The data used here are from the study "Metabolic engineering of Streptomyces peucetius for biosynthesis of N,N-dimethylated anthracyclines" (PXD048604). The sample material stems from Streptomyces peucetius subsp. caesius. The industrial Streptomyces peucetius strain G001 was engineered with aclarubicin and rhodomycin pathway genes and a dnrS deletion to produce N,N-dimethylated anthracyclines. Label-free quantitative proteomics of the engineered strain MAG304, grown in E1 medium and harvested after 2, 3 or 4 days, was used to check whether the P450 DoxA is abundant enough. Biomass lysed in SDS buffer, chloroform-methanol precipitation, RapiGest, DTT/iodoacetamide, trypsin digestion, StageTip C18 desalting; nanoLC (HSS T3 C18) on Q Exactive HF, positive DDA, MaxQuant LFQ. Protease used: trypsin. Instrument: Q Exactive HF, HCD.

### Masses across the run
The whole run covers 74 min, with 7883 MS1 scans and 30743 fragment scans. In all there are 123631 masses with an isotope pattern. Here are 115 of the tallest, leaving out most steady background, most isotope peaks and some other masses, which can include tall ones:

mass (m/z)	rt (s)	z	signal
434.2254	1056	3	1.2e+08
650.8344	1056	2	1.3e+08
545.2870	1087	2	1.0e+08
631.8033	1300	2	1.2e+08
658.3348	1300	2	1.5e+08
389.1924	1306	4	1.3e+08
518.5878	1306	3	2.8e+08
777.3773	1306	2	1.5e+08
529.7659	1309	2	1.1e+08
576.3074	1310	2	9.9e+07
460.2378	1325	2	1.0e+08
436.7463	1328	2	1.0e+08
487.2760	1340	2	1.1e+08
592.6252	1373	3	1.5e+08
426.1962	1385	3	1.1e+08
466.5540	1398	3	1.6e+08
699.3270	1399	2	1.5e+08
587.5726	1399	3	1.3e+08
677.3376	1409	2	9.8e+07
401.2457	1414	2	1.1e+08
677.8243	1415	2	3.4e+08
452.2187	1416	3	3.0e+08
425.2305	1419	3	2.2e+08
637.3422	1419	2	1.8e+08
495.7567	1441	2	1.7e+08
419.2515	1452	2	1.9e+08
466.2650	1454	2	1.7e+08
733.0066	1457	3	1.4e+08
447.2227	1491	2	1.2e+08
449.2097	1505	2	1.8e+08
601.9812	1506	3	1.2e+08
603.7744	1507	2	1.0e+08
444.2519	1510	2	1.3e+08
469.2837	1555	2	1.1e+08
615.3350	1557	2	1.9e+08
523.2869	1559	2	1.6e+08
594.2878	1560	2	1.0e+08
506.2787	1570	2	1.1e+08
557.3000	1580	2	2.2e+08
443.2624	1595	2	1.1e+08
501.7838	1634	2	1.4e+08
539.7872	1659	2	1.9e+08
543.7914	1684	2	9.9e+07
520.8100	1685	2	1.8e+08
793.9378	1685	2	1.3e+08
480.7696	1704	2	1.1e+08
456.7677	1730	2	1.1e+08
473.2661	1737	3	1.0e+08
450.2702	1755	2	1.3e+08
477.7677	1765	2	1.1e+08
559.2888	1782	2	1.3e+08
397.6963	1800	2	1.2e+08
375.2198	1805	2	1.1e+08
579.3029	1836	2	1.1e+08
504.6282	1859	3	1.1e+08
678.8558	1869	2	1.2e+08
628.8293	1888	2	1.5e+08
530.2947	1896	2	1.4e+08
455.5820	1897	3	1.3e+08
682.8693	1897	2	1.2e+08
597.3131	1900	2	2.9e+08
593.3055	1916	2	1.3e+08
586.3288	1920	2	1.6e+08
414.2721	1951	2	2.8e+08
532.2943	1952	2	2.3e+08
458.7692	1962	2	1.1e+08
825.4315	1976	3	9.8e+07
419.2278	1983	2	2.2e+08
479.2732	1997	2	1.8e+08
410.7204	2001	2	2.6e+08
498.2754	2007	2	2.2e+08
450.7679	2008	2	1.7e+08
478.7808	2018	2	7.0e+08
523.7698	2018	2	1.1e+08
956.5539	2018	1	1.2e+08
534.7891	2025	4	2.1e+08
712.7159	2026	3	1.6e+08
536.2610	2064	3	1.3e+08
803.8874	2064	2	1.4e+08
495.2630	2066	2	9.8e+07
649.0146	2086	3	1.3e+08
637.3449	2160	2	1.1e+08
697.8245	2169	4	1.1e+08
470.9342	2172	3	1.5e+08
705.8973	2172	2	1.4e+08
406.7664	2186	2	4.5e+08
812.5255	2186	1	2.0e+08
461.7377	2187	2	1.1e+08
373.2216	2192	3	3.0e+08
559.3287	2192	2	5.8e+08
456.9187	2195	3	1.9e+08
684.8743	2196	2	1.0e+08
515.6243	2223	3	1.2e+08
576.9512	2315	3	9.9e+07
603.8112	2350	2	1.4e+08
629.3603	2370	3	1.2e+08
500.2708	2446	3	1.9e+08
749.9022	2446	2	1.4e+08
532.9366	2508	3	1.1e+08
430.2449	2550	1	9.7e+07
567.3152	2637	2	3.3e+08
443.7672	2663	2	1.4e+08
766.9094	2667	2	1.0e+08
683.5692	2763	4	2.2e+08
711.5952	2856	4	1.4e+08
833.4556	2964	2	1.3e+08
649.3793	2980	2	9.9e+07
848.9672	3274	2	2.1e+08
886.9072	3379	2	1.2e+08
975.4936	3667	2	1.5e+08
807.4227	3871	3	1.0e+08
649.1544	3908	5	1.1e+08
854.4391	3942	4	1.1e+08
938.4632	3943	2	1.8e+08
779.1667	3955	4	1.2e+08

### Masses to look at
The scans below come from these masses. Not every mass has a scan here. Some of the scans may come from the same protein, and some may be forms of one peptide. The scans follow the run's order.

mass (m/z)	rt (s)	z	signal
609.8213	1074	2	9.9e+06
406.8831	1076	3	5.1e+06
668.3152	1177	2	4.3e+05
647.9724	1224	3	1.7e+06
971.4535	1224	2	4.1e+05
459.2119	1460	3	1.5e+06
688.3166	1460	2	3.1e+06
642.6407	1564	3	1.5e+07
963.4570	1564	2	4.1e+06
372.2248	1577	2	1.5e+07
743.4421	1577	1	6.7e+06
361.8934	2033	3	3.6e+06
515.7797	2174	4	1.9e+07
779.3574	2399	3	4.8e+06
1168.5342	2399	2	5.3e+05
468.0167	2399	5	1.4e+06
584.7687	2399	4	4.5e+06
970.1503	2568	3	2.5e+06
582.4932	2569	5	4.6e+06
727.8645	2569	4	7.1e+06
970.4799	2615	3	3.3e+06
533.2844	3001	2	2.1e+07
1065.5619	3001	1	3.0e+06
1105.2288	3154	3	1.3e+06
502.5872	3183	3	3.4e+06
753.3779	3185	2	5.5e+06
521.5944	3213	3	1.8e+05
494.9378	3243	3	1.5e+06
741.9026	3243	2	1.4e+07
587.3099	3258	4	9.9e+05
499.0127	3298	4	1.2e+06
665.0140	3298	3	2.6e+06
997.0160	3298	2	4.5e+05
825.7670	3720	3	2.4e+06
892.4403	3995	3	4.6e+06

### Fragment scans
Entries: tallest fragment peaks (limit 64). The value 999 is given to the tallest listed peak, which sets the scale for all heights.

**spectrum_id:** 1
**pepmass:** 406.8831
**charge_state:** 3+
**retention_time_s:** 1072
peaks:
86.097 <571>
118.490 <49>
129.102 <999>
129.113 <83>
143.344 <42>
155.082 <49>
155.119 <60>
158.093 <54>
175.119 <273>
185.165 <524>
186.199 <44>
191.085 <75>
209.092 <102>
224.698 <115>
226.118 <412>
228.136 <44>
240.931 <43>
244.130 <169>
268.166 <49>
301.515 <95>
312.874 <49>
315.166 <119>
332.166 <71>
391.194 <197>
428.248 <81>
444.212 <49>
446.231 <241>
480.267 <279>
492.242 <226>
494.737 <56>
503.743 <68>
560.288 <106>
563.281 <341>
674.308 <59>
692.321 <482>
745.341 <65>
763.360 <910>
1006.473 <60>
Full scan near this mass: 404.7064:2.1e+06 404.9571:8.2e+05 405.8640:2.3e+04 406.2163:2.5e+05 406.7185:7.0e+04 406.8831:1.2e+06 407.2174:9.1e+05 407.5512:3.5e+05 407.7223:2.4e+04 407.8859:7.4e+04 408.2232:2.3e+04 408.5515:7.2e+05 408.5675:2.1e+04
Rank 1: VLDKAEATSER
Assignment confidence: 99%
Other contenders: none close
Matched peaks: {"86.10": "imm(L/I)", "129.11": "imm(R)", "158.09": "y1-NH3", "175.12": "y1", "185.17": "a2", "244.13": "DK internal", "315.17": "DKA internal", "391.19": "y3", "428.25": "LDKA internal", "444.21": "DKAE internal", "446.23": "y8++", "492.24": "y4", "494.74": "y9-H2O++", "503.74": "y9++", "560.29": "y10++", "563.28": "y5", "674.31": "y6-H2O", "692.32": "y6", "745.34": "y7-H2O", "763.36": "y7", "1006.47": "y9"}

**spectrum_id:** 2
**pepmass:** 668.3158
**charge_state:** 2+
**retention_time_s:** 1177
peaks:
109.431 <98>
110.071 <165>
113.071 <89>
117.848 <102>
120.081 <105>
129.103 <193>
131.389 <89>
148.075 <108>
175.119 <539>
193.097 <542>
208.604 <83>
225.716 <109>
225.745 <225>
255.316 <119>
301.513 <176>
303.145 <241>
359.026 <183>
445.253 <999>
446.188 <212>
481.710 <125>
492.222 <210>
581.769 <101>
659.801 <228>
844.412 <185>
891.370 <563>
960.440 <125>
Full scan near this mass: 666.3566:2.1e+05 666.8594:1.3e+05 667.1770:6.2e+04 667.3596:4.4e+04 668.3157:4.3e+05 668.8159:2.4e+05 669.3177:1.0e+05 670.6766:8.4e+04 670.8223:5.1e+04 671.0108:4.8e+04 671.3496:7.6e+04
Rank 1: YRD[Carbamidomethyl]FHDAAQR
Assignment confidence: 20%
Other contenders: [Carbamidomethyl]-YRDFHDAAQR (confidence 20%); something else (confidence 60%)
Matched peaks, taking the likeliest candidate: {"110.07": "imm(H)", "120.08": "imm(F)", "175.12": "y1", "303.15": "b2-NH3", "445.25": "y4", "446.19": "b6++", "481.71": "b7++", "492.22": "b3", "659.80": "precursor-NH3++", "844.41": "y7", "891.37": "b6"}

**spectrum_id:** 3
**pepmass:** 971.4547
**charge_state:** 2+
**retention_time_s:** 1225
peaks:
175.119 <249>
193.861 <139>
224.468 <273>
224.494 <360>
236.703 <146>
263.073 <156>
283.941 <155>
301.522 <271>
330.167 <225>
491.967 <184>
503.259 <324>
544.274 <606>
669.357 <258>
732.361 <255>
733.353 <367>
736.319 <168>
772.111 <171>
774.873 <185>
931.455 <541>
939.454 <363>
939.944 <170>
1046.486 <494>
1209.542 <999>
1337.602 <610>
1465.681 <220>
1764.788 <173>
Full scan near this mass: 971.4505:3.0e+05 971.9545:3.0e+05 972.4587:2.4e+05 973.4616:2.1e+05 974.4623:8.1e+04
Rank 1: LTDM[Oxidation]KQYDQATQAQER
Assignment confidence: 99%
Other contenders: none close
Matched peaks: {"175.12": "y1", "330.17": "b3", "503.26": "y4", "669.36": "b6-CH4SO", "732.36": "y6", "733.35": "b6", "931.46": "y8", "939.45": "precursor-CH4SO++", "1046.49": "y9", "1209.54": "y10", "1337.60": "y11", "1465.68": "y12"}

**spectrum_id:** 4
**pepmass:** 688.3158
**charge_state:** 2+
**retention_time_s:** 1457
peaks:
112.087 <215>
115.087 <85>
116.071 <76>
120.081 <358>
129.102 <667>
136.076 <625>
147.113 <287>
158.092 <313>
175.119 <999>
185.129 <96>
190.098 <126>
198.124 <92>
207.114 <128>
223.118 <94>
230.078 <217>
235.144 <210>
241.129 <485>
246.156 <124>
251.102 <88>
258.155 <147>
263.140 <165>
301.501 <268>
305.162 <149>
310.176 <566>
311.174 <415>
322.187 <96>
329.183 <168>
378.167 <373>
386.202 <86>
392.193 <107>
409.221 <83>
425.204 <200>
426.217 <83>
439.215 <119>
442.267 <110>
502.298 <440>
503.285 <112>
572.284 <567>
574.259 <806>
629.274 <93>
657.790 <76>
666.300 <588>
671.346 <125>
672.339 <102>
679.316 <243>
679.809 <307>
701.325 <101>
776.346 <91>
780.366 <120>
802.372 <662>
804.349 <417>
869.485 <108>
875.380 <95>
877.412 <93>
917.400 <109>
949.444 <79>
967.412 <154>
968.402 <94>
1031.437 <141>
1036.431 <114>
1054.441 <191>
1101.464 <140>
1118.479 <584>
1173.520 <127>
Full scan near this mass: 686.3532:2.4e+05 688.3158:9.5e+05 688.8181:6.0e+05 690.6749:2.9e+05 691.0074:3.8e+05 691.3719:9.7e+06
Rank 1: TRSNDTEYSFR
Assignment confidence: 99%
Other contenders: none close
Matched peaks: {"112.09": "imm(R-NH3)", "120.08": "imm(F)", "136.08": "imm(Y)", "158.09": "y1-NH3", "175.12": "y1", "230.08": "ND internal", "241.13": "b2-NH3", "251.10": "YS internal", "258.16": "b2", "305.16": "y2-NH3", "322.19": "y2", "392.19": "y3-NH3", "409.22": "y3", "572.28": "y4", "574.26": "b5", "629.27": "y10-NH3++", "679.32": "precursor-H2O++", "679.81": "precursor-NH3++", "701.33": "y5", "802.37": "y6", "804.35": "b7", "917.40": "y7", "967.41": "b8", "1031.44": "y8", "1036.43": "b9-H2O", "1054.44": "b9", "1118.48": "y9"}

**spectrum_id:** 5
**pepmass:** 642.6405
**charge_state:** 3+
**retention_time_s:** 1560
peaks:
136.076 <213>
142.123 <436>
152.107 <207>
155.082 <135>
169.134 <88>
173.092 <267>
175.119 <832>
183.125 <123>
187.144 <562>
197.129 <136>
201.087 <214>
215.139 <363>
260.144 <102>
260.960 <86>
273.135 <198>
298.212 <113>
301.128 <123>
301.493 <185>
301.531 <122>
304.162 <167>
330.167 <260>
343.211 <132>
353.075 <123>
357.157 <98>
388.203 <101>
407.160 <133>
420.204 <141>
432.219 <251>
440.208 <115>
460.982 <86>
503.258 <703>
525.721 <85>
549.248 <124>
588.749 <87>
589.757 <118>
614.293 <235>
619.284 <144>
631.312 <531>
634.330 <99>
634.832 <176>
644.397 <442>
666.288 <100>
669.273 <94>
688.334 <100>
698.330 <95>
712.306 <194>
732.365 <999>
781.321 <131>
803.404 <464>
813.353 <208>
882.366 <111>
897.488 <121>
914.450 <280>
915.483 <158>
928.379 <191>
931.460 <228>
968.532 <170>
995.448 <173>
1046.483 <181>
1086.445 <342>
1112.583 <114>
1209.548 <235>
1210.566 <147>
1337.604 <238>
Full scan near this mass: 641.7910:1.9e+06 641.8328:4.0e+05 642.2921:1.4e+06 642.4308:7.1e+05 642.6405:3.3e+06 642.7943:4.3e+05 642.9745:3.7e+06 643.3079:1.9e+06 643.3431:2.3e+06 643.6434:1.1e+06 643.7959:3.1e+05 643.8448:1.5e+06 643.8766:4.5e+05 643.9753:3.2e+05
Relative to scan 3, the neutral mass is about 16.00 Da lighter. The peaks in common include that scan's b3, y1, y4, y6, y8, y9, y10 and y11.
Rank 1: LTDMKQYDQATQAQER
Assignment confidence: 99%
Other contenders: none close
Matched peaks: {"136.08": "imm(Y)", "155.08": "AT-H2O internal", "173.09": "AT internal", "175.12": "y1", "187.14": "a2", "197.13": "b2-H2O", "215.14": "b2", "260.14": "MK internal", "304.16": "y2", "330.17": "b3", "388.20": "MKQ internal", "432.22": "y3", "503.26": "y4", "614.29": "y5-NH3", "631.31": "y5", "732.37": "y6", "803.40": "y7", "931.46": "y8", "995.45": "b8", "1046.48": "y9", "1209.55": "y10", "1337.60": "y11"}

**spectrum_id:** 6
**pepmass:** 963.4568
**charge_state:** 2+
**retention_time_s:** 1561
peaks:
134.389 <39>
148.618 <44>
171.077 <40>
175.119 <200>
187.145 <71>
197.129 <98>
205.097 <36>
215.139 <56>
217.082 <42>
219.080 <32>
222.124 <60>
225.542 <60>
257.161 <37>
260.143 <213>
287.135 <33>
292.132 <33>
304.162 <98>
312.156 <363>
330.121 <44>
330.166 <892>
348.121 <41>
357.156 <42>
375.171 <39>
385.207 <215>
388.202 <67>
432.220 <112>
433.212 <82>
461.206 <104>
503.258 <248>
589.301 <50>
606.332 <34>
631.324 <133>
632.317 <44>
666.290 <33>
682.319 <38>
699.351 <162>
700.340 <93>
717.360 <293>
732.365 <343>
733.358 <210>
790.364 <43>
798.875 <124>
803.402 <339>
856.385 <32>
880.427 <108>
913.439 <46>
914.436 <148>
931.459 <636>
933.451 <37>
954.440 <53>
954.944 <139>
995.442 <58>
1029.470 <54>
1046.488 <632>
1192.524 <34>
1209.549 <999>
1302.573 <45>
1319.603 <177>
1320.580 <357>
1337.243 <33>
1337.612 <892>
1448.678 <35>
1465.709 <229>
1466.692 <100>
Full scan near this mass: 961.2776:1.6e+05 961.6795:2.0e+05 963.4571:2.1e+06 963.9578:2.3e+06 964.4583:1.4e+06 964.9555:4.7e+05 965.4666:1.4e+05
The same neutral mass as scan 5, at another charge and at about the same time. Recurring here: scan 5's y3, y4, y6, y7, y8, y9, y10 and y11.
Rank 1: LTDMKQYDQATQAQER
Assignment confidence: 99%
Other contenders: none close
Matched peaks: {"175.12": "y1", "187.15": "a2", "197.13": "b2-H2O", "215.14": "b2", "217.08": "TD internal", "257.16": "KQ internal", "260.14": "MK internal", "287.14": "y2-NH3", "292.13": "QY internal", "304.16": "y2", "312.16": "b3-H2O", "330.17": "b3", "348.12": "TDM internal", "375.17": "DMK internal", "388.20": "MKQ internal", "432.22": "y3", "433.21": "a4", "461.21": "b4", "503.26": "y4", "589.30": "b5", "699.35": "b6-H2O", "700.34": "b6-NH3", "717.36": "b6", "732.37": "y6", "733.36": "y12++", "790.36": "y13-NH3++", "798.88": "y13++", "803.40": "y7", "856.39": "y14++", "880.43": "b7", "914.44": "y8-NH3", "931.46": "y8", "954.94": "precursor-NH3++", "995.44": "b8", "1046.49": "y9", "1192.52": "y10-NH3", "1209.55": "y10", "1319.60": "y11-H2O", "1320.58": "y11-NH3", "1337.61": "y11", "1448.68": "y12-NH3", "1465.71": "y12"}

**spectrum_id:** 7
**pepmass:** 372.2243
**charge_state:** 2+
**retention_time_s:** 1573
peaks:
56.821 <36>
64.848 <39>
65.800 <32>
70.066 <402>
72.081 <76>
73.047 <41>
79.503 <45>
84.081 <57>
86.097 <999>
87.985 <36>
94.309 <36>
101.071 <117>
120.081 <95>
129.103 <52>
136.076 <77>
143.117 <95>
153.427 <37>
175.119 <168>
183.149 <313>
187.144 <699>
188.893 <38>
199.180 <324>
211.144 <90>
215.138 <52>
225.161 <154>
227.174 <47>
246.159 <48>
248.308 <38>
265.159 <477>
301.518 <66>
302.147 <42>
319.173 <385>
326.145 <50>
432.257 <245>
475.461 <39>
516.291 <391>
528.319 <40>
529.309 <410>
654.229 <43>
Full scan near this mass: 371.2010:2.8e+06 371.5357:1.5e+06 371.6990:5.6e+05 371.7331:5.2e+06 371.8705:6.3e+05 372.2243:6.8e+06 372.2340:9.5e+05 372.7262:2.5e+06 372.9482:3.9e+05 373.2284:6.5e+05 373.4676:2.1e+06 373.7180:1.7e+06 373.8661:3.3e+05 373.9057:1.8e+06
Rank 1: TLPISGR
Assignment confidence: 90%
Other contenders: none close
Matched peaks: {"70.07": "imm(P)", "86.10": "imm(L/I)", "175.12": "y1", "183.15": "LP-CO internal", "187.14": "a2", "211.14": "LP internal", "215.14": "b2", "265.16": "y5++", "302.15": "y3-NH3", "319.17": "y3", "432.26": "y4", "529.31": "y5"}

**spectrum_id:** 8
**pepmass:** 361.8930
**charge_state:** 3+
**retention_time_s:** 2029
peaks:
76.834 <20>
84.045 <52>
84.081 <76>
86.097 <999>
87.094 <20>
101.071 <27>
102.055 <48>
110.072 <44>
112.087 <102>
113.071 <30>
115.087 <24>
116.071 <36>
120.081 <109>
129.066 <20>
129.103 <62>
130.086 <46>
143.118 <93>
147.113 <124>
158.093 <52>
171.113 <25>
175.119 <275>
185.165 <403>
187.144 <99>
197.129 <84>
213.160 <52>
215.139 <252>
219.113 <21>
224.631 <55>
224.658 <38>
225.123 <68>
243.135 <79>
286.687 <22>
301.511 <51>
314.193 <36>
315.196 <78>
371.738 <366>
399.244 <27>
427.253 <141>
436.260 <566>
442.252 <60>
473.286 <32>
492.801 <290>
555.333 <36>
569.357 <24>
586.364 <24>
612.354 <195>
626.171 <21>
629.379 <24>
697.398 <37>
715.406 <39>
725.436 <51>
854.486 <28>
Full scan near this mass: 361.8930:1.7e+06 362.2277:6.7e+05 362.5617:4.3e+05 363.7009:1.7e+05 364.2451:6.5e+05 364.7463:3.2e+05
Rank 1: VLELGLQRR
Assignment confidence: 50%
Other contenders: VIELGLQRR (confidence 50%)
Matched peaks, taking the likeliest candidate: {"84.05": "imm(E-H2O)", "86.10": "imm(L/I)", "101.07": "imm(Q)", "102.06": "imm(E)", "112.09": "imm(R-NH3)", "143.12": "LG-CO internal", "158.09": "y1-NH3", "171.11": "LG internal", "175.12": "y1", "185.17": "a2", "213.16": "b2", "215.14": "LE-CO internal", "225.12": "LE-H2O internal", "243.14": "LE internal", "286.69": "y4++", "314.19": "y2-NH3", "315.20": "y5++", "371.74": "y6++", "427.25": "y7-H2O++", "436.26": "y7++", "442.25": "y3-NH3", "492.80": "y8++", "555.33": "y4-NH3", "612.35": "y5-NH3", "629.38": "y5", "725.44": "y6-NH3", "854.49": "y7-NH3"}

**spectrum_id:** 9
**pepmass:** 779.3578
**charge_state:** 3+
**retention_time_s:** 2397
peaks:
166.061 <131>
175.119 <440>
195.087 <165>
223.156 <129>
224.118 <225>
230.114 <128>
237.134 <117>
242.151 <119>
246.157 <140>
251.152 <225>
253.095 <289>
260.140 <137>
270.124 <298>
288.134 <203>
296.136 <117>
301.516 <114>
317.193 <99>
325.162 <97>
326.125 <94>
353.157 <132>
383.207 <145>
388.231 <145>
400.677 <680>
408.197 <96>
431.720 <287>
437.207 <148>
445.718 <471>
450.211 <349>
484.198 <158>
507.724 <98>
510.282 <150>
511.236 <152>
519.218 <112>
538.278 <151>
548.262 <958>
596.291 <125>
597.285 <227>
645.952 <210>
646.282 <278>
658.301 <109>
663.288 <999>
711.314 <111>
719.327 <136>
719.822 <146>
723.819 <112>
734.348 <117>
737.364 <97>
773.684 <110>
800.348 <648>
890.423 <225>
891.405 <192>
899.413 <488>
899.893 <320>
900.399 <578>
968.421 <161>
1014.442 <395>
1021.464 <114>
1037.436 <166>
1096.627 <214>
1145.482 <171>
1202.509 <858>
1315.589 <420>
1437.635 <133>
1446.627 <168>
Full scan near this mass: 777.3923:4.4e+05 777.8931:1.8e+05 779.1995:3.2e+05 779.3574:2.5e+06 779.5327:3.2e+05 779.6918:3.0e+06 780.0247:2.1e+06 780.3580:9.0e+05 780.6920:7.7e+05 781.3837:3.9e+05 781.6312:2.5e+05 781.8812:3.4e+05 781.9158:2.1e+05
Rank 1: WTLHGTGHMLGMDVHDC[Carbamidomethyl]AAAR
Assignment confidence: 99%
Other contenders: none close
Matched peaks: {"175.12": "y1", "195.09": "HG internal", "223.16": "LH-CO internal", "237.13": "VH internal", "246.16": "y2", "251.15": "LH internal", "253.10": "HD internal", "260.14": "a2", "270.12": "b2-H2O", "288.13": "b2", "296.14": "HGT internal", "317.19": "y3", "326.13": "GHM internal", "353.16": "HGTG internal", "383.21": "b3-H2O", "388.23": "y4", "400.68": "y7++", "445.72": "b8++", "450.21": "y8++", "507.72": "y9++", "510.28": "a4", "511.24": "b9++", "538.28": "b4", "548.26": "y5", "596.29": "b11++", "645.95": "y18+++", "646.28": "y18+++ iso1", "658.30": "y12++", "663.29": "y6", "719.33": "b13++", "719.82": "b13++ iso1", "723.82": "y13++", "773.68": "precursor-NH3+++", "800.35": "y7", "890.42": "b8", "899.41": "y8", "899.89": "y17++", "900.40": "y17++ iso1", "968.42": "y18++", "1014.44": "y9", "1021.46": "b9", "1145.48": "y10", "1202.51": "y11", "1315.59": "y12", "1437.64": "b13", "1446.63": "y13"}

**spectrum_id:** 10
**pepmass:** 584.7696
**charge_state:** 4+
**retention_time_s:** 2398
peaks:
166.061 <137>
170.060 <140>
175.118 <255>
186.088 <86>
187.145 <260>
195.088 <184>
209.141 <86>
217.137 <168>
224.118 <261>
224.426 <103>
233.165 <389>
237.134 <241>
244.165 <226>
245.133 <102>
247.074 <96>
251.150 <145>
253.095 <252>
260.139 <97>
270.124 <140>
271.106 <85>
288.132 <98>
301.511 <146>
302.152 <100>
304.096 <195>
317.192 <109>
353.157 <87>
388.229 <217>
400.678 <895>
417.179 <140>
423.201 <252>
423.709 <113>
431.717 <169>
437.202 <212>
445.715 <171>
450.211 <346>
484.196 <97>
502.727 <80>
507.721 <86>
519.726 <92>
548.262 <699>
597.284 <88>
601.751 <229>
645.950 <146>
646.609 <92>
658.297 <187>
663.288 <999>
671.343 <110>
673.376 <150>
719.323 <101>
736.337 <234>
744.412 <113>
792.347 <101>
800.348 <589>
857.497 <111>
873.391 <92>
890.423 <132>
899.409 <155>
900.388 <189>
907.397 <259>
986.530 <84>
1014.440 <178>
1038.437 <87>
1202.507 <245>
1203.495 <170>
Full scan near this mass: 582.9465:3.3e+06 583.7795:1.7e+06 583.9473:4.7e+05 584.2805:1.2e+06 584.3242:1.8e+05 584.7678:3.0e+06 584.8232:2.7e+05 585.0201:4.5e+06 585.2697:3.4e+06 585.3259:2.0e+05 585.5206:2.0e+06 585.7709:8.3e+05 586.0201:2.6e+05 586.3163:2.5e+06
The same neutral mass as scan 9, in a different charge state and at about the same time. The peaks in common include that scan's y7++, y8, y8++, y9, y9++, y11, y12++ and y18+++.
Rank 1: WTLHGTGHMLGMDVHDC[Carbamidomethyl]AAAR
Assignment confidence: 99%
Other contenders: none close
Matched peaks: {"175.12": "y1", "195.09": "HG internal", "209.14": "VH-CO internal", "217.14": "ML-CO internal", "237.13": "VH internal", "245.13": "ML internal", "247.07": "MD internal", "251.15": "LH internal", "260.14": "a2", "270.12": "b2-H2O", "288.13": "b2", "302.15": "MLG internal", "304.10": "GMD internal", "317.19": "y3", "353.16": "HGTG internal", "388.23": "y4", "400.68": "y7++", "417.18": "LGMD internal", "445.72": "b8++", "450.21": "y8++", "507.72": "y9++", "548.26": "y5", "601.75": "y11++", "645.95": "y18+++", "658.30": "y12++", "663.29": "y6", "719.32": "b13++", "792.35": "y14++", "800.35": "y7", "890.42": "b8", "899.41": "y8", "1014.44": "y9", "1202.51": "y11"}

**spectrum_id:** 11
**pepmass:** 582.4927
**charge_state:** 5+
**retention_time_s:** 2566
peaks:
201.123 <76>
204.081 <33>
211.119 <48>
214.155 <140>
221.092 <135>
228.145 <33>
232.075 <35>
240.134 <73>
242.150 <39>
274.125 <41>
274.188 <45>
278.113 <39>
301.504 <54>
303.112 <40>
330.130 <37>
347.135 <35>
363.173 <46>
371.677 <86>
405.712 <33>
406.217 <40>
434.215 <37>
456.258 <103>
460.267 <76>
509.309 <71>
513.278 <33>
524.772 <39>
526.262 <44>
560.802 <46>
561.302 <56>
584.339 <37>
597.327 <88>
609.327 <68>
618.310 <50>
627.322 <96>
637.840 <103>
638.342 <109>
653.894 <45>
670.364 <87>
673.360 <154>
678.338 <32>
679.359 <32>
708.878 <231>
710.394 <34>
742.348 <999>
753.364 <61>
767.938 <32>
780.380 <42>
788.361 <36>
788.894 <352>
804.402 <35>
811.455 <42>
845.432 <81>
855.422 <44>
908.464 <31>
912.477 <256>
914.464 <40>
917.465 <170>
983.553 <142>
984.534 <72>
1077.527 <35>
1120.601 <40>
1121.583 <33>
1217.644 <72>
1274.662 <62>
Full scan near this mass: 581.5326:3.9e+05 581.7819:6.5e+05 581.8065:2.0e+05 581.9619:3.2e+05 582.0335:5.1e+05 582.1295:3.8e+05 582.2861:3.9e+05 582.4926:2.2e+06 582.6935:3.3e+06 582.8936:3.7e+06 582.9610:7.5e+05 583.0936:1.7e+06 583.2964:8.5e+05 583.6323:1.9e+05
Rank 1: ARVEGNDIGYGSIC[Carbamidomethyl]AAGPHATTLHWVR
Assignment confidence: 99%
Other contenders: none close
Matched peaks: {"201.12": "SI internal", "204.08": "C[Carbamidomethyl]A-CO internal", "211.12": "b2-NH3", "221.09": "GY internal", "228.15": "b2", "232.08": "C[Carbamidomethyl]A internal", "274.19": "y2", "278.11": "GYG internal", "303.11": "C[Carbamidomethyl]AA internal", "371.68": "b7++", "456.26": "b4", "460.27": "y3", "513.28": "b5", "526.26": "y14+++", "560.80": "y9++", "561.30": "y9++ iso1", "597.33": "y4", "609.33": "y10++", "627.32": "b6", "637.84": "y11++", "638.34": "y11++ iso1", "673.36": "y12++", "708.88": "y13++", "742.35": "b7", "780.38": "y14-NH3++", "788.89": "y14++", "811.46": "y6", "845.43": "y15++", "855.42": "b8", "908.46": "y17-H2O++", "917.47": "y17++", "983.55": "y8", "1120.60": "y9", "1217.64": "y10", "1274.66": "y11"}

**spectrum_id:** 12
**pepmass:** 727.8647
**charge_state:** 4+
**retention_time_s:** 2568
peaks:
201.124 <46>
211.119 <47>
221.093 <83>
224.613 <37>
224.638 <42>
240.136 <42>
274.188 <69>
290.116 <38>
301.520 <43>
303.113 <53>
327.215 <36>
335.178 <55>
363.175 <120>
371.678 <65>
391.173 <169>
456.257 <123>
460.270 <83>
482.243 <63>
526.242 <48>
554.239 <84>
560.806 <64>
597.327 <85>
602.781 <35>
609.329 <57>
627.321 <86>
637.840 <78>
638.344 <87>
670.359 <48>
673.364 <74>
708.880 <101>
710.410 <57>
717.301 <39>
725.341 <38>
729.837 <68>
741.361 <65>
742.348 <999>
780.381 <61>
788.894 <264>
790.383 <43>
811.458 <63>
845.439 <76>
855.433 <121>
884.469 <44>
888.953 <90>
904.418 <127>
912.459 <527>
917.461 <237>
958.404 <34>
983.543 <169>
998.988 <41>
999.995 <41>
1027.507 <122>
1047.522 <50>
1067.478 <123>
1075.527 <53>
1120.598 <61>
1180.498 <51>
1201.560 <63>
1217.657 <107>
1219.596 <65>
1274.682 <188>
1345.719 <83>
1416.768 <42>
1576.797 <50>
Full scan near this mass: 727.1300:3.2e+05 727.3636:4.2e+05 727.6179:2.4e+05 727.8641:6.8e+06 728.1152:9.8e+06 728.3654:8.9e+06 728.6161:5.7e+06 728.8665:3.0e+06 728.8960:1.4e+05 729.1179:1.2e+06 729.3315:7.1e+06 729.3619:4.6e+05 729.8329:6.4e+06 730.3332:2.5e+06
The same neutral mass as scan 11, in a different charge state and at about the same time. The peaks in common include scan 11's y10++, y11, y11++, y12++, y13++, y14++, y15++ and y17++.
Rank 1: ARVEGNDIGYGSIC[Carbamidomethyl]AAGPHATTLHWVR
Assignment confidence: 99%
Other contenders: none close
Matched peaks: {"201.12": "SI internal", "211.12": "b2-NH3", "221.09": "GY internal", "274.19": "y2", "303.11": "C[Carbamidomethyl]AA internal", "327.22": "b3", "371.68": "b7++", "456.26": "b4", "460.27": "y3", "560.81": "y9++", "597.33": "y4", "609.33": "y10++", "627.32": "b6", "637.84": "y11++", "638.34": "y11++ iso1", "673.36": "y12++", "708.88": "y13++", "710.41": "y5", "742.35": "b7", "780.38": "y14-NH3++", "788.89": "y14++", "811.46": "y6", "845.44": "y15++", "855.43": "b8", "888.95": "y16++", "912.46": "b9", "917.46": "y17++", "983.54": "y8", "1027.51": "y19++", "1047.52": "a10", "1075.53": "b10", "1120.60": "y9", "1201.56": "b12-H2O", "1217.66": "y10", "1274.68": "y11", "1345.72": "y12", "1416.77": "y13", "1576.80": "y14"}

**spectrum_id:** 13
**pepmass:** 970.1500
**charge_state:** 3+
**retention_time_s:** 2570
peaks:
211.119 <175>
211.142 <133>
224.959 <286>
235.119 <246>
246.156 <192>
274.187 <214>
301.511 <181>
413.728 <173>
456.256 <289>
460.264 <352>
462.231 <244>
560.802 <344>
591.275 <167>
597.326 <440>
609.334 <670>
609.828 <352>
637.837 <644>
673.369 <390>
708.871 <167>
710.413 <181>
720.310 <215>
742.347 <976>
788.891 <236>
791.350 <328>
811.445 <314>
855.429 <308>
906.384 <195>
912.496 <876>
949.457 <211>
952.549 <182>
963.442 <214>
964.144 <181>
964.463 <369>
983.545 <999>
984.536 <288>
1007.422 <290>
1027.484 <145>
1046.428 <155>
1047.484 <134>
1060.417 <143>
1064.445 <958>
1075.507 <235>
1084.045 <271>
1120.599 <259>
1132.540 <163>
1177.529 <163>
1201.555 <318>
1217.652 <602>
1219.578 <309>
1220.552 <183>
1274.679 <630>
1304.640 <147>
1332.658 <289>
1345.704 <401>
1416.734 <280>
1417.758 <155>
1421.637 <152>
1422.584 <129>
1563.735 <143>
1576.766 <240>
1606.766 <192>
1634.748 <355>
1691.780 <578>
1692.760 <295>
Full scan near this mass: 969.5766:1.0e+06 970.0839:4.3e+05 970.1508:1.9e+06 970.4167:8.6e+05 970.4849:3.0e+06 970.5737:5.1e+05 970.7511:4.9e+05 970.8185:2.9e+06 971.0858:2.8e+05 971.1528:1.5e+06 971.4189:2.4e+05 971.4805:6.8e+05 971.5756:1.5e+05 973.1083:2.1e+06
Same neutral mass as scan 11, in a different charge state and at about the same time. Recurring here: that scan's y9++, y10, y10++, y11, y11++, y12++, y13++ and y14++.
Rank 1: ARVEGNDIGYGSIC[Carbamidomethyl]AAGPHATTLHWVR
Assignment confidence: 99%
Other contenders: none close
Matched peaks: {"211.12": "b2-NH3", "235.12": "PH internal", "274.19": "y2", "456.26": "b4", "460.26": "y3", "560.80": "y9++", "597.33": "y4", "609.33": "y10++", "637.84": "y11++", "673.37": "y12++", "708.87": "y13++", "710.41": "y5", "742.35": "b7", "788.89": "y14++", "811.45": "y6", "855.43": "b8", "912.50": "y7", "963.44": "b19++", "964.14": "precursor-H2O+++", "964.46": "precursor-NH3+++", "983.55": "y8", "1027.48": "y19++", "1075.51": "b10", "1084.05": "y20++", "1120.60": "y9", "1132.54": "b11", "1201.56": "b12-H2O", "1217.65": "y10", "1219.58": "b12", "1274.68": "y11", "1332.66": "b13", "1345.70": "y12", "1416.73": "y13", "1563.74": "b15", "1576.77": "y14", "1606.77": "a16", "1634.75": "b16", "1691.78": "b17"}

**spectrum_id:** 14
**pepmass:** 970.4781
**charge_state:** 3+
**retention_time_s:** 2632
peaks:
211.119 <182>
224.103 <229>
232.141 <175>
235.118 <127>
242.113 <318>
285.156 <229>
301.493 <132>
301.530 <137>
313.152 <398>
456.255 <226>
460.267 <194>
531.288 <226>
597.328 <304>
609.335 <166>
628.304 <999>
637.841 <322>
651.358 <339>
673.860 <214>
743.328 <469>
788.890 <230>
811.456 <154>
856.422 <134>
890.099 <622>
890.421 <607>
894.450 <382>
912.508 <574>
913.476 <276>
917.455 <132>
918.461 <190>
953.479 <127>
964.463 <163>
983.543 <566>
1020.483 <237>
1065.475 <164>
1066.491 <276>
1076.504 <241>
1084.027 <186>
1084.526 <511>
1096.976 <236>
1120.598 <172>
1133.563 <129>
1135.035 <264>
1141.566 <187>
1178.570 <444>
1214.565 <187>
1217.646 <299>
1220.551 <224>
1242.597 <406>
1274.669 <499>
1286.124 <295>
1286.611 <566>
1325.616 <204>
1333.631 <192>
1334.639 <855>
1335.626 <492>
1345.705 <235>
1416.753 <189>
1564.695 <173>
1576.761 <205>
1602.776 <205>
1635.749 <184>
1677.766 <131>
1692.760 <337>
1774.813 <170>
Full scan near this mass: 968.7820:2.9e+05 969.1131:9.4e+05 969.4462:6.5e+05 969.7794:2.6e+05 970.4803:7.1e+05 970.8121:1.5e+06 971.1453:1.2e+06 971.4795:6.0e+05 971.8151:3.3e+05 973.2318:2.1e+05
Compared with scan 12, this peptide measures about 0.98 Da heavier. Shared peaks include scan 12's y10, y10++, y11, y11++, y12, y13, y14++ and y17++. Shifted by that mass: that scan's b6 to 628.30, b7 to 743.33, b8 to 856.42, b10 to 1076.50.
Rank 1: ARVEGN[Deamidated]DIGYGSIC[Carbamidomethyl]AAGPHATTLHWVR
Assignment confidence: 98%
Other contenders: none close
Matched peaks: {"211.12": "b2-NH3", "235.12": "PH internal", "456.26": "b4", "460.27": "y3", "597.33": "y4", "609.34": "y10++", "628.30": "b6", "637.84": "y11++", "743.33": "b7", "788.89": "y14++", "811.46": "y6", "856.42": "b8", "912.51": "y7", "917.46": "y17++", "964.46": "precursor-H2O+++", "983.54": "y8", "1076.50": "b10", "1084.03": "y20++", "1120.60": "y9", "1141.57": "y21++", "1217.65": "y10", "1220.55": "b12", "1274.67": "y11", "1333.63": "b13", "1345.71": "y12", "1416.75": "y13", "1564.70": "b15", "1576.76": "y14", "1635.75": "b16", "1692.76": "b17"}

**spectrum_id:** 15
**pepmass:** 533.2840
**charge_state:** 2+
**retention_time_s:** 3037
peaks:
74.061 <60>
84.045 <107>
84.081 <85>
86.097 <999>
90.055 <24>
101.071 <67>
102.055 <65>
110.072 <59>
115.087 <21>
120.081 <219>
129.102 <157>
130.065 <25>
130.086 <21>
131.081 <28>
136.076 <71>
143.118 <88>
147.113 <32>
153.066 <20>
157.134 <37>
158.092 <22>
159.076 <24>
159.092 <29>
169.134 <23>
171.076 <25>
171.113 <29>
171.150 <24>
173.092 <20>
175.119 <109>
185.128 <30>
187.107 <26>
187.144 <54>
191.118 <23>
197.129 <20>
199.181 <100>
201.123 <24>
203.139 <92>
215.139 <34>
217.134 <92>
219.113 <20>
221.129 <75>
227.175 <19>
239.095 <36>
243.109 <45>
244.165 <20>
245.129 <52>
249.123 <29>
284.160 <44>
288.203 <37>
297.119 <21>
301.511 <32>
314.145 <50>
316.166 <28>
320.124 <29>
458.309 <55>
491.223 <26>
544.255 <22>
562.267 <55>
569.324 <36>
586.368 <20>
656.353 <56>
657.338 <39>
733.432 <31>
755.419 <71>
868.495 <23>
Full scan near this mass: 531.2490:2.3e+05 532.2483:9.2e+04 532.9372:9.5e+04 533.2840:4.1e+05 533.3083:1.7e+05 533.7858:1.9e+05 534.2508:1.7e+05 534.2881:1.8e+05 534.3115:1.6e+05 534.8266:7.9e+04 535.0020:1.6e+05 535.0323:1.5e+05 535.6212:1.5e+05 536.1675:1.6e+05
Rank 1: TFNQALSTLA
Assignment confidence: 99%
Other contenders: none close
Matched peaks: {"74.06": "a1", "84.05": "imm(Q-NH3)", "86.10": "imm(L/I)", "90.06": "y1", "101.07": "imm(Q)", "120.08": "imm(F)", "185.13": "y2-H2O", "187.14": "TL-CO internal", "197.13": "TL-H2O internal", "201.12": "LS internal", "203.14": "y2", "215.14": "TL internal", "221.13": "a2", "243.11": "NQ internal", "249.12": "b2", "314.15": "NQA internal", "491.22": "b4", "544.26": "b5-H2O", "562.27": "b5", "657.34": "b6-H2O"}

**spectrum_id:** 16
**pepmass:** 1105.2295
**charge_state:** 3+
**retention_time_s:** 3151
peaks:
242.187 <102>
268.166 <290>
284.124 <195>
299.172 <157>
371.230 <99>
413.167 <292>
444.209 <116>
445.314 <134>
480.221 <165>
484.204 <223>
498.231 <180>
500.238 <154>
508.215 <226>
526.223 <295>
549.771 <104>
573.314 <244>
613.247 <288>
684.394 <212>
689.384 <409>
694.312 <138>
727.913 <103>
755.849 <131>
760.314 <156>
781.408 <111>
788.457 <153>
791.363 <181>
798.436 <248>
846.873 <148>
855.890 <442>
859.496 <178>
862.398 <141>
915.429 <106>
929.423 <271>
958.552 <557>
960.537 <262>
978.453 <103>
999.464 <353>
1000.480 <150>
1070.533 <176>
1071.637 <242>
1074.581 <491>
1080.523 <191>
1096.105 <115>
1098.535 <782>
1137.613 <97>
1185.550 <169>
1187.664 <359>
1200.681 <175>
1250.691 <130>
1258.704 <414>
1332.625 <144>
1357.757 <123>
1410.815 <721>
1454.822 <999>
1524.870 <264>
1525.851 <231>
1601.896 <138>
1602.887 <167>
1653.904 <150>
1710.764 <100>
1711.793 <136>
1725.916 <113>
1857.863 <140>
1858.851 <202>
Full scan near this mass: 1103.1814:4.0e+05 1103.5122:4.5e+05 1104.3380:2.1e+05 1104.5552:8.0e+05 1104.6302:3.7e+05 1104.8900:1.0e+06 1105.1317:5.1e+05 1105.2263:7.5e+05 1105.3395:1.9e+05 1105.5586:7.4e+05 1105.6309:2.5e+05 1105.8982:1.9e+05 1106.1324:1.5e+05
Rank 1: EATSHPAPAHVPDAEAEFPVAINTAVSQEVVK selected as M+2
Assignment confidence: 99%
Other contenders: none close
Matched peaks: {"268.17": "PVA internal", "284.12": "b3-H2O", "299.17": "AIN internal", "413.17": "PDAE internal", "444.21": "VSQE internal", "484.20": "PDAEA internal", "498.23": "a5", "500.24": "b10++", "508.22": "b5-H2O", "526.22": "b5", "549.77": "b11++", "573.31": "PAPAHV internal", "613.25": "PDAEAE internal", "689.38": "y6", "694.31": "b7", "727.91": "y14++", "755.85": "b15++", "788.46": "y7", "791.36": "b8", "846.87": "b17-H2O++", "855.89": "b17++", "859.50": "y8", "862.40": "b9", "929.42": "b18++", "960.54": "y9", "999.46": "b10", "1070.53": "a11", "1074.58": "y10", "1080.52": "b11-H2O", "1098.54": "b11", "1187.66": "y11", "1258.70": "y12", "1357.76": "y13", "1454.82": "y14", "1601.90": "y15", "1602.89": "y15 iso1", "1710.76": "b17", "1857.86": "b18", "1858.85": "b18 iso1"}

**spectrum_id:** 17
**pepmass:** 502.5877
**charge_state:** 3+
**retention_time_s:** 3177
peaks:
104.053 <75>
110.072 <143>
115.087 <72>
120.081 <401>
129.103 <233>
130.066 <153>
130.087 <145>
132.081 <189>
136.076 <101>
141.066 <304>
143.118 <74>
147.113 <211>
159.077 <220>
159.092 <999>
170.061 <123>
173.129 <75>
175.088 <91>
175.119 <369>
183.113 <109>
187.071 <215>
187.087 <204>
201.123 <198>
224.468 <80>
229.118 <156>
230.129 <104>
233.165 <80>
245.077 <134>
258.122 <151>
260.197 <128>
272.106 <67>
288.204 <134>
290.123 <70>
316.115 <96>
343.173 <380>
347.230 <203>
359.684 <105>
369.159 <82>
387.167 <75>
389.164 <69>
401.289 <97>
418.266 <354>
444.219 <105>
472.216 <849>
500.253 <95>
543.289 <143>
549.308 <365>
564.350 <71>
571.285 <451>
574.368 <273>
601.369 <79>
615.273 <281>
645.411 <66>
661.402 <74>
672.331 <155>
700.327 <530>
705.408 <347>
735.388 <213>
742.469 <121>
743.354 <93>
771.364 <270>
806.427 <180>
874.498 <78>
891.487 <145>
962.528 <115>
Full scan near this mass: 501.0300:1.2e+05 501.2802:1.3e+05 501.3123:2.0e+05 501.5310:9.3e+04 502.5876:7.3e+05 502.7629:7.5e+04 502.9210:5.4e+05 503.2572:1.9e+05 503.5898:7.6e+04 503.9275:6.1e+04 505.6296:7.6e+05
Rank 1: RADEVEAWMASLK
Assignment confidence: 99%
Other contenders: none close
Matched peaks: {"104.05": "imm(M)", "129.10": "y1-H2O", "130.09": "y1-NH3", "141.07": "AS-H2O internal", "147.11": "y1", "159.08": "AS internal", "159.09": "imm(W)", "187.07": "AD internal", "201.12": "y4-NH3++", "229.12": "EV internal", "230.13": "AW-CO internal", "245.08": "DE internal", "258.12": "AW internal", "260.20": "y2", "316.12": "ADE internal", "343.17": "b3", "347.23": "y3", "359.68": "y6-NH3++", "369.16": "EAW-H2O internal", "387.17": "EAW internal", "389.16": "AWM internal", "418.27": "y4", "444.22": "a4", "472.22": "b4", "543.29": "a5", "549.31": "y5", "571.29": "b5", "615.27": "b11-NH3++", "672.33": "a6", "700.33": "b6", "735.39": "y6", "771.36": "b7", "806.43": "y7"}

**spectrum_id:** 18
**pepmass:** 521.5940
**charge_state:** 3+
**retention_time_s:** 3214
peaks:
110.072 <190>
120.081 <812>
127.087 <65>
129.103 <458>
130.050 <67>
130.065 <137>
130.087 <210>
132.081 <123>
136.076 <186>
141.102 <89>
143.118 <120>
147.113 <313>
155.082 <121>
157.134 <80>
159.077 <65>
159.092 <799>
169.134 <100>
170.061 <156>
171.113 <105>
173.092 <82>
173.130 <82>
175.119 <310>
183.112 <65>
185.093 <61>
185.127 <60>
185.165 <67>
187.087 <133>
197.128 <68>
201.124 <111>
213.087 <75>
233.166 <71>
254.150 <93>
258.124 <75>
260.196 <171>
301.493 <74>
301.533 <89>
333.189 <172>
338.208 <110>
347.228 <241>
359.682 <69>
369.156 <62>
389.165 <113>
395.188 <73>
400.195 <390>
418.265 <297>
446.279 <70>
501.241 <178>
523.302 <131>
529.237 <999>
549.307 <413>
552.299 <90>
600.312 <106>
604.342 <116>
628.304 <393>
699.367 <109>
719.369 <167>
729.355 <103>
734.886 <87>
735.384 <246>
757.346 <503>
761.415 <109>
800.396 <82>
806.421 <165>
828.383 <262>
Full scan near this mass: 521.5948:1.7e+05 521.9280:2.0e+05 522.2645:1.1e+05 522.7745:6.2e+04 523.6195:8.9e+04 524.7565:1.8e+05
Relative to scan 17, the neutral mass is about 57.02 Da heavier. Shared peaks include that scan's y1, y2, y3, y4, y5, y6 and y7. Moved by the same mass: that scan's b3 to 400.20, b4 to 529.24, b5 to 628.30, b6 to 757.35, b7 to 828.38.
Rank 1: [Carbamidomethyl]-RADEVEAWMASLK
Assignment confidence: 65%
Other contenders: something else (confidence 35%)
Matched peaks: {"129.10": "y1-H2O", "130.09": "y1-NH3", "147.11": "y1", "159.08": "AS internal", "159.09": "imm(W)", "201.12": "y4-NH3++", "258.12": "AW internal", "260.20": "y2", "347.23": "y3", "359.68": "y6-NH3++", "389.17": "AWM internal", "400.20": "b3", "418.27": "y4", "501.24": "a4", "529.24": "b4", "549.31": "y5", "600.31": "a5", "628.30": "b5", "729.36": "a6", "735.38": "y6", "757.35": "b6", "806.42": "y7", "828.38": "b7"}

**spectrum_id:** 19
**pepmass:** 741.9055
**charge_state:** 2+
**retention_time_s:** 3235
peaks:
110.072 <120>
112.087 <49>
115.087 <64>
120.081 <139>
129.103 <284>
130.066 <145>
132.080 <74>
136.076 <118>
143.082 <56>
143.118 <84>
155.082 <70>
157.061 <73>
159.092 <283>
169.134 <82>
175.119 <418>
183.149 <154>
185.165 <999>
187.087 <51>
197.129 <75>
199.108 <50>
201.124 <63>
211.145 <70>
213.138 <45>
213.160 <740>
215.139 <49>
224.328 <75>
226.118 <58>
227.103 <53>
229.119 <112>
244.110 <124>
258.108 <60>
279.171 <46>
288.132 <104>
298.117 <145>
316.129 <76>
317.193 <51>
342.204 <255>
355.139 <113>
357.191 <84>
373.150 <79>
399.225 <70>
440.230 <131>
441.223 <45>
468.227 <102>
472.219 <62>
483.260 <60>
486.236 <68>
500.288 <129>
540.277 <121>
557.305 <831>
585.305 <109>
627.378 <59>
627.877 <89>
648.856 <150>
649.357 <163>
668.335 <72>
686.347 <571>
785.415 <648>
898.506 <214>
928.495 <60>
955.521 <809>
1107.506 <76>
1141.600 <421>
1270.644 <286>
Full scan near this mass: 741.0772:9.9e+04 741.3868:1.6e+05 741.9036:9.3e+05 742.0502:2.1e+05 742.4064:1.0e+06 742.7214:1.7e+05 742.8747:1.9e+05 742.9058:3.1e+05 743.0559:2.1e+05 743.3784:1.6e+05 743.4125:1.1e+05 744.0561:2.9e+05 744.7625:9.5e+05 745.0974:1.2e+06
Rank 1: LVEWGLVEGPVER
Assignment confidence: 99%
Other contenders: none close
Matched peaks: {"112.09": "imm(R-NH3)", "155.08": "GP internal", "159.09": "imm(W)", "169.13": "PV-CO internal", "175.12": "y1", "185.17": "a2", "197.13": "PV internal", "201.12": "VE-CO internal", "213.16": "b2", "229.12": "VE internal", "244.11": "WG internal", "288.13": "EW-CO internal", "298.12": "EW-H2O internal", "316.13": "EW internal", "342.20": "b3", "355.14": "EWG-H2O internal", "357.19": "WGL internal", "373.15": "EWG internal", "399.23": "GLVE internal", "472.22": "VEWG internal", "483.26": "y4-NH3", "486.24": "EWGL internal", "500.29": "y4", "540.28": "y5-NH3", "557.31": "y5", "585.31": "b5", "668.34": "y6-H2O", "686.35": "y6", "785.42": "y7", "898.51": "y8", "955.52": "y9", "1141.60": "y10", "1270.64": "y11"}

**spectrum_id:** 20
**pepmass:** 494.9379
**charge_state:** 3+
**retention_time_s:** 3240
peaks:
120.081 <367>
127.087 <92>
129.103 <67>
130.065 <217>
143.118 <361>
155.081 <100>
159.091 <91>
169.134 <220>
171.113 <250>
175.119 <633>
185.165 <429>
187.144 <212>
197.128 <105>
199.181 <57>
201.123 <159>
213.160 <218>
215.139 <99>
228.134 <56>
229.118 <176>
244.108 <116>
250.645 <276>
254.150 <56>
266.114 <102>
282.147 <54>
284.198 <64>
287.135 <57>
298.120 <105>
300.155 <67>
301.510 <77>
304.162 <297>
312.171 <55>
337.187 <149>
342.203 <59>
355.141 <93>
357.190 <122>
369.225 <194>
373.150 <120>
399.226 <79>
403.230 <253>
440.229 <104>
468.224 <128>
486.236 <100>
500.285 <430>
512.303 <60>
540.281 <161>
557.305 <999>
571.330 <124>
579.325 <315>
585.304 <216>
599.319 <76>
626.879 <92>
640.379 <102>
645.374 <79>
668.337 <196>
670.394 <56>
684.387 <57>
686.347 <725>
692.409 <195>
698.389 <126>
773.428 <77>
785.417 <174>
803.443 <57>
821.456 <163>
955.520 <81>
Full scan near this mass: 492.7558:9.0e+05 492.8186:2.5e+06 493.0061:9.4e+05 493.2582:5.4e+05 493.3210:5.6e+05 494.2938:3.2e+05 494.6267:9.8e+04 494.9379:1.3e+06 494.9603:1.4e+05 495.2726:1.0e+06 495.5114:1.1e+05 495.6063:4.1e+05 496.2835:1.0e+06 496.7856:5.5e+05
Same neutral mass as scan 19, at another charge and at about the same time. Shared peaks include that scan's b3, b5, y1, y4, y5, y6, y7 and y9.
Rank 1: LVEWGLVEGPVER
Assignment confidence: 99%
Other contenders: none close
Matched peaks: {"127.09": "GP-CO internal", "143.12": "GL-CO internal", "155.08": "GP internal", "159.09": "imm(W)", "169.13": "PV-CO internal", "171.11": "GL internal", "175.12": "y1", "185.17": "a2", "197.13": "PV internal", "201.12": "VE-CO internal", "213.16": "b2", "229.12": "VE internal", "244.11": "WG internal", "250.65": "y4++", "254.15": "GPV internal", "287.14": "y2-NH3", "304.16": "y2", "342.20": "b3", "355.14": "EWG-H2O internal", "357.19": "WGL internal", "373.15": "EWG internal", "399.23": "GLVE internal", "403.23": "y3", "486.24": "EWGL internal", "500.29": "y4", "540.28": "y5-NH3", "557.31": "y5", "585.30": "b5", "668.34": "y6-H2O", "670.39": "a6", "686.35": "y6", "698.39": "b6", "785.42": "y7", "955.52": "y9"}

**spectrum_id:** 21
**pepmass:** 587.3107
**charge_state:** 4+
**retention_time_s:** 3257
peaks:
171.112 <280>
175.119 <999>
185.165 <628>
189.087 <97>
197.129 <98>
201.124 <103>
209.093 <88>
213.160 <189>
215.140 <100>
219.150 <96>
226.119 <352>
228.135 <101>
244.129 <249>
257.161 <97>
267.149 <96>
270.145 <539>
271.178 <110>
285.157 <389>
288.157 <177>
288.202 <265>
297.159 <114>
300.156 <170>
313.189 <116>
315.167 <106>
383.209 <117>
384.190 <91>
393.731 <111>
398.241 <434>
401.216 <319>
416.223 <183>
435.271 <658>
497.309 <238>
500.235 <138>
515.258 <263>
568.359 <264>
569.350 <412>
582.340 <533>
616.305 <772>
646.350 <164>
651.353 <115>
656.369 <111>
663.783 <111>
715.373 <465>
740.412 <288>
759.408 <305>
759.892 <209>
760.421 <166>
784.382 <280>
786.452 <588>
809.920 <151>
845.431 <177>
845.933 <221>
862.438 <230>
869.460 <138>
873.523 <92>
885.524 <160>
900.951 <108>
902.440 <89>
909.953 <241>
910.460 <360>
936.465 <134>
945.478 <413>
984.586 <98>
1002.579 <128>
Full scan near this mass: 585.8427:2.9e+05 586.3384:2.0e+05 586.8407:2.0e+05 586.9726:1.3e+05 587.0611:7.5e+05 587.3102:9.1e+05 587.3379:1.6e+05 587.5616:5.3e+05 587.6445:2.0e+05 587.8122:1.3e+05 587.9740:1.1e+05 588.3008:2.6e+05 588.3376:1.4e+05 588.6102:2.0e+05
Rank 1: VLDKAEATSERYIEGTFFLR selected as M+1
Assignment confidence: 99%
Other contenders: none close
Matched peaks: {"175.12": "y1", "185.17": "a2", "213.16": "b2", "271.18": "y2-NH3", "288.20": "y2", "300.16": "IEG internal", "315.17": "DKA internal", "435.27": "y3", "582.34": "y4", "651.35": "y10++", "656.37": "b6", "740.41": "y6", "809.92": "y13++", "845.43": "y14++", "845.93": "y14++ iso1", "869.46": "y7", "900.95": "y15-H2O++", "909.95": "y15++", "910.46": "y15++ iso1", "936.47": "y16-H2O++", "945.48": "y16++"}

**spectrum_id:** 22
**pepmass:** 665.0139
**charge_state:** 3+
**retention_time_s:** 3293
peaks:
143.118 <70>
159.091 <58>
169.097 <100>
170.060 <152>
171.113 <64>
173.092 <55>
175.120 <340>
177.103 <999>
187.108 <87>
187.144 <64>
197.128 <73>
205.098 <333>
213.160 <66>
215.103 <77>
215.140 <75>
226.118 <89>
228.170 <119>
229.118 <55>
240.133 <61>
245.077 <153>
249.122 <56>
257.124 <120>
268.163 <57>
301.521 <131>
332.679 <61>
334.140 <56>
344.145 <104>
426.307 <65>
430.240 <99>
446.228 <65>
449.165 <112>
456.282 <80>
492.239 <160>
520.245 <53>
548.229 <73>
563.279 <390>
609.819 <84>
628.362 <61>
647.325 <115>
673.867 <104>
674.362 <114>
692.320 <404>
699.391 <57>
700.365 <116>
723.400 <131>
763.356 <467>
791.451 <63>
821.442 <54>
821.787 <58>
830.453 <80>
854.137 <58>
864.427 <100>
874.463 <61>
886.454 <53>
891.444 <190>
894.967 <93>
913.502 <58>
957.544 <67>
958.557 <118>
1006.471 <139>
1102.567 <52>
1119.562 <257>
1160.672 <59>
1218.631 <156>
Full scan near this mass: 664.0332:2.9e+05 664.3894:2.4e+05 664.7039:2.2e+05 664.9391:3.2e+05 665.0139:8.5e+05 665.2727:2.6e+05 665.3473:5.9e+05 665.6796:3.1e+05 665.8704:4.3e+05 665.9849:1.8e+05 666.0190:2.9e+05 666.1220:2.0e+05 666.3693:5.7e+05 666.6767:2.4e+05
Against scan 1, this peptide measures about 774.39 Da heavier. Shared peaks include that scan's y1, y4, y5, y6, y7, y8++ and y9.
Rank 1: GFEDVVKVLDKAEATSER
Assignment confidence: 99%
Other contenders: none close
Matched peaks: {"173.09": "AT internal", "175.12": "y1", "177.10": "a2", "187.11": "DV-CO internal", "205.10": "b2", "213.16": "VL internal", "215.10": "DV internal", "228.17": "VK internal", "229.12": "LD internal", "245.08": "ED internal", "334.14": "b3", "344.15": "EDV internal", "426.31": "VVKV internal", "446.23": "y8++", "449.17": "b4", "456.28": "KVLD internal", "492.24": "y4", "548.23": "b5", "563.28": "y5", "609.82": "y11++", "673.87": "y12++", "692.32": "y6", "723.40": "y13++", "763.36": "y7", "821.44": "y15-H2O++", "830.45": "y15++", "874.46": "b8", "886.45": "y16-NH3++", "891.44": "y8", "894.97": "y16++", "1006.47": "y9", "1102.57": "b10", "1119.56": "y10", "1218.63": "y11"}

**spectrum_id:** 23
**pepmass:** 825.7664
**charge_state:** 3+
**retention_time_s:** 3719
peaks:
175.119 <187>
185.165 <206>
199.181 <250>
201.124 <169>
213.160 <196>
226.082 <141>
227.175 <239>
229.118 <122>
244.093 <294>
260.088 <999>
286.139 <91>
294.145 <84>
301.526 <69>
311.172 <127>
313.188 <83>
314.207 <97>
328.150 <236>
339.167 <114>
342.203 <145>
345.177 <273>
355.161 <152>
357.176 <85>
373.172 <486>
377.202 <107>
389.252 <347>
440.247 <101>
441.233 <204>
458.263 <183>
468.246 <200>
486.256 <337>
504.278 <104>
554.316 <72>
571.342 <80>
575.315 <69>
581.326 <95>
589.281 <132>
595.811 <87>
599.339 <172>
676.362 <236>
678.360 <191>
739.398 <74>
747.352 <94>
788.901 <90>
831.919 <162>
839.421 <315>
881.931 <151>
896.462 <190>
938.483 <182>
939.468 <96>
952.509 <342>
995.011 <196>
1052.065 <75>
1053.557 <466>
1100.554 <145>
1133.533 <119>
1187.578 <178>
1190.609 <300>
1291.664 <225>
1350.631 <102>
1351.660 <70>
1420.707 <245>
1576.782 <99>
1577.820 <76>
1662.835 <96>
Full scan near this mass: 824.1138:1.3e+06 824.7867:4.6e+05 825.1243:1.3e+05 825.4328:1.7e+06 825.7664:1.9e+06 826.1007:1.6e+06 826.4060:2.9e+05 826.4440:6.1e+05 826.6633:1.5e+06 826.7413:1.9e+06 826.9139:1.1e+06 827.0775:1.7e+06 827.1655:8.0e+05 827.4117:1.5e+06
Rank 1: SGDLLLLDAGVETHTLYTADITR selected as M+1
Assignment confidence: 99%
Other contenders: none close
Matched peaks: {"175.12": "y1", "199.18": "LL-CO internal", "201.12": "DL-CO internal", "227.18": "LL internal", "229.12": "DL internal", "244.09": "DAG internal", "260.09": "b3", "286.14": "GDL internal", "342.20": "DLL internal", "345.18": "a4", "355.16": "b4-H2O", "357.18": "LDAG internal", "373.17": "b4", "389.25": "y3", "458.26": "a5", "468.25": "b5-H2O", "486.26": "b5", "504.28": "y4", "571.34": "a6", "575.32": "y5", "581.33": "b6-H2O", "595.81": "y10++", "599.34": "b6", "676.36": "y6", "788.90": "y14++", "839.42": "y7", "881.93": "y16++", "938.48": "y17++", "952.51": "y8", "995.01": "y18++", "1053.56": "y9", "1190.61": "y10", "1291.66": "y11", "1420.71": "y12", "1576.78": "y14"}

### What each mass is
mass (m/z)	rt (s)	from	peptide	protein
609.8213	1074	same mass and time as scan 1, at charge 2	VLDKAEATSER	Xaa-Pro aminopeptidase (A0ABY6IHQ5)
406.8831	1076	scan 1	VLDKAEATSER	Xaa-Pro aminopeptidase (A0ABY6IHQ5)
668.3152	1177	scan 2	YRD[Carbamidomethyl]FHDAAQR (only a guess)	Xaa-Pro aminopeptidase (A0ABY6IHQ5), if the peptide is right
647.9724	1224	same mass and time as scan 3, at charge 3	LTDM[Oxidation]KQYDQATQAQER	-
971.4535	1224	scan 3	LTDM[Oxidation]KQYDQATQAQER	-
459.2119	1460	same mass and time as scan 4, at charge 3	TRSNDTEYSFR	Xaa-Pro aminopeptidase (A0ABY6IHQ5)
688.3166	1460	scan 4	TRSNDTEYSFR	Xaa-Pro aminopeptidase (A0ABY6IHQ5)
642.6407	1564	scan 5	LTDMKQYDQATQAQER	-
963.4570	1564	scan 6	LTDMKQYDQATQAQER	-
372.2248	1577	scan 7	TLPISGR	Xaa-Pro aminopeptidase (A0ABY6IHQ5)
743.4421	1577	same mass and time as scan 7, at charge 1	TLPISGR	Xaa-Pro aminopeptidase (A0ABY6IHQ5)
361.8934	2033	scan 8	VLELGLQRR (I or L uncertain)	Xaa-Pro aminopeptidase (A0ABY6IHQ5)
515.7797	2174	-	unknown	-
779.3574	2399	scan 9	WTLHGTGHMLGMDVHDC[Carbamidomethyl]AAAR	Xaa-Pro aminopeptidase (A0ABY6IHQ5)
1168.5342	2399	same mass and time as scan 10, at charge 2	WTLHGTGHMLGMDVHDC[Carbamidomethyl]AAAR	Xaa-Pro aminopeptidase (A0ABY6IHQ5)
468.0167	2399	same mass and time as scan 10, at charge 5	WTLHGTGHMLGMDVHDC[Carbamidomethyl]AAAR	Xaa-Pro aminopeptidase (A0ABY6IHQ5)
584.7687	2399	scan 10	WTLHGTGHMLGMDVHDC[Carbamidomethyl]AAAR	Xaa-Pro aminopeptidase (A0ABY6IHQ5)
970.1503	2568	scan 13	ARVEGNDIGYGSIC[Carbamidomethyl]AAGPHATTLHWVR	Xaa-Pro aminopeptidase (A0ABY6IHQ5)
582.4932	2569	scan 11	ARVEGNDIGYGSIC[Carbamidomethyl]AAGPHATTLHWVR	Xaa-Pro aminopeptidase (A0ABY6IHQ5)
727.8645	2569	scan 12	ARVEGNDIGYGSIC[Carbamidomethyl]AAGPHATTLHWVR	Xaa-Pro aminopeptidase (A0ABY6IHQ5)
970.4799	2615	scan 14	ARVEGN[Deamidated]DIGYGSIC[Carbamidomethyl]AAGPHATTLHWVR	Xaa-Pro aminopeptidase (A0ABY6IHQ5)
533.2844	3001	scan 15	TFNQALSTLA	-
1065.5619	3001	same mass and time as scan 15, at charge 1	TFNQALSTLA	-
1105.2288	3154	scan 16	EATSHPAPAHVPDAEAEFPVAINTAVSQEVVK selected as M+2	-
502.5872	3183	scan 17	RADEVEAWMASLK	Xaa-Pro aminopeptidase (A0ABY6IHQ5)
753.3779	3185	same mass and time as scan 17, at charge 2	RADEVEAWMASLK	Xaa-Pro aminopeptidase (A0ABY6IHQ5)
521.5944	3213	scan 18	[Carbamidomethyl]-RADEVEAWMASLK (uncertain)	Xaa-Pro aminopeptidase (A0ABY6IHQ5), if the peptide is right
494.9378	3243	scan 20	LVEWGLVEGPVER	Xaa-Pro aminopeptidase (A0ABY6IHQ5)
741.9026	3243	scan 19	LVEWGLVEGPVER	Xaa-Pro aminopeptidase (A0ABY6IHQ5)
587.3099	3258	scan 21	VLDKAEATSERYIEGTFFLR selected as M+1	Xaa-Pro aminopeptidase (A0ABY6IHQ5)
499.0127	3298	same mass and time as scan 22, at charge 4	GFEDVVKVLDKAEATSER	Xaa-Pro aminopeptidase (A0ABY6IHQ5)
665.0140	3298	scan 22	GFEDVVKVLDKAEATSER	Xaa-Pro aminopeptidase (A0ABY6IHQ5)
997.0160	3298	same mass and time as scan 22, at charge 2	GFEDVVKVLDKAEATSER	Xaa-Pro aminopeptidase (A0ABY6IHQ5)
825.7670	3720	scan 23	SGDLLLLDAGVETHTLYTADITR selected as M+1	Xaa-Pro aminopeptidase (A0ABY6IHQ5)
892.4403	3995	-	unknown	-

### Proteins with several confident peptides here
- Scans 1, 4, 7, 8, 9, 10, 11, 12, 13, 14, 17, 19, 20, 21, 22 and 23: 11 peptides of Xaa-Pro aminopeptidase (OGH68_18235, A0ABY6IHQ5). These scans cover residues 80-90, 233-286, 293-322, 366-408 and 470-482 of its 485 residues. Scans 2 and 18 may belong here too.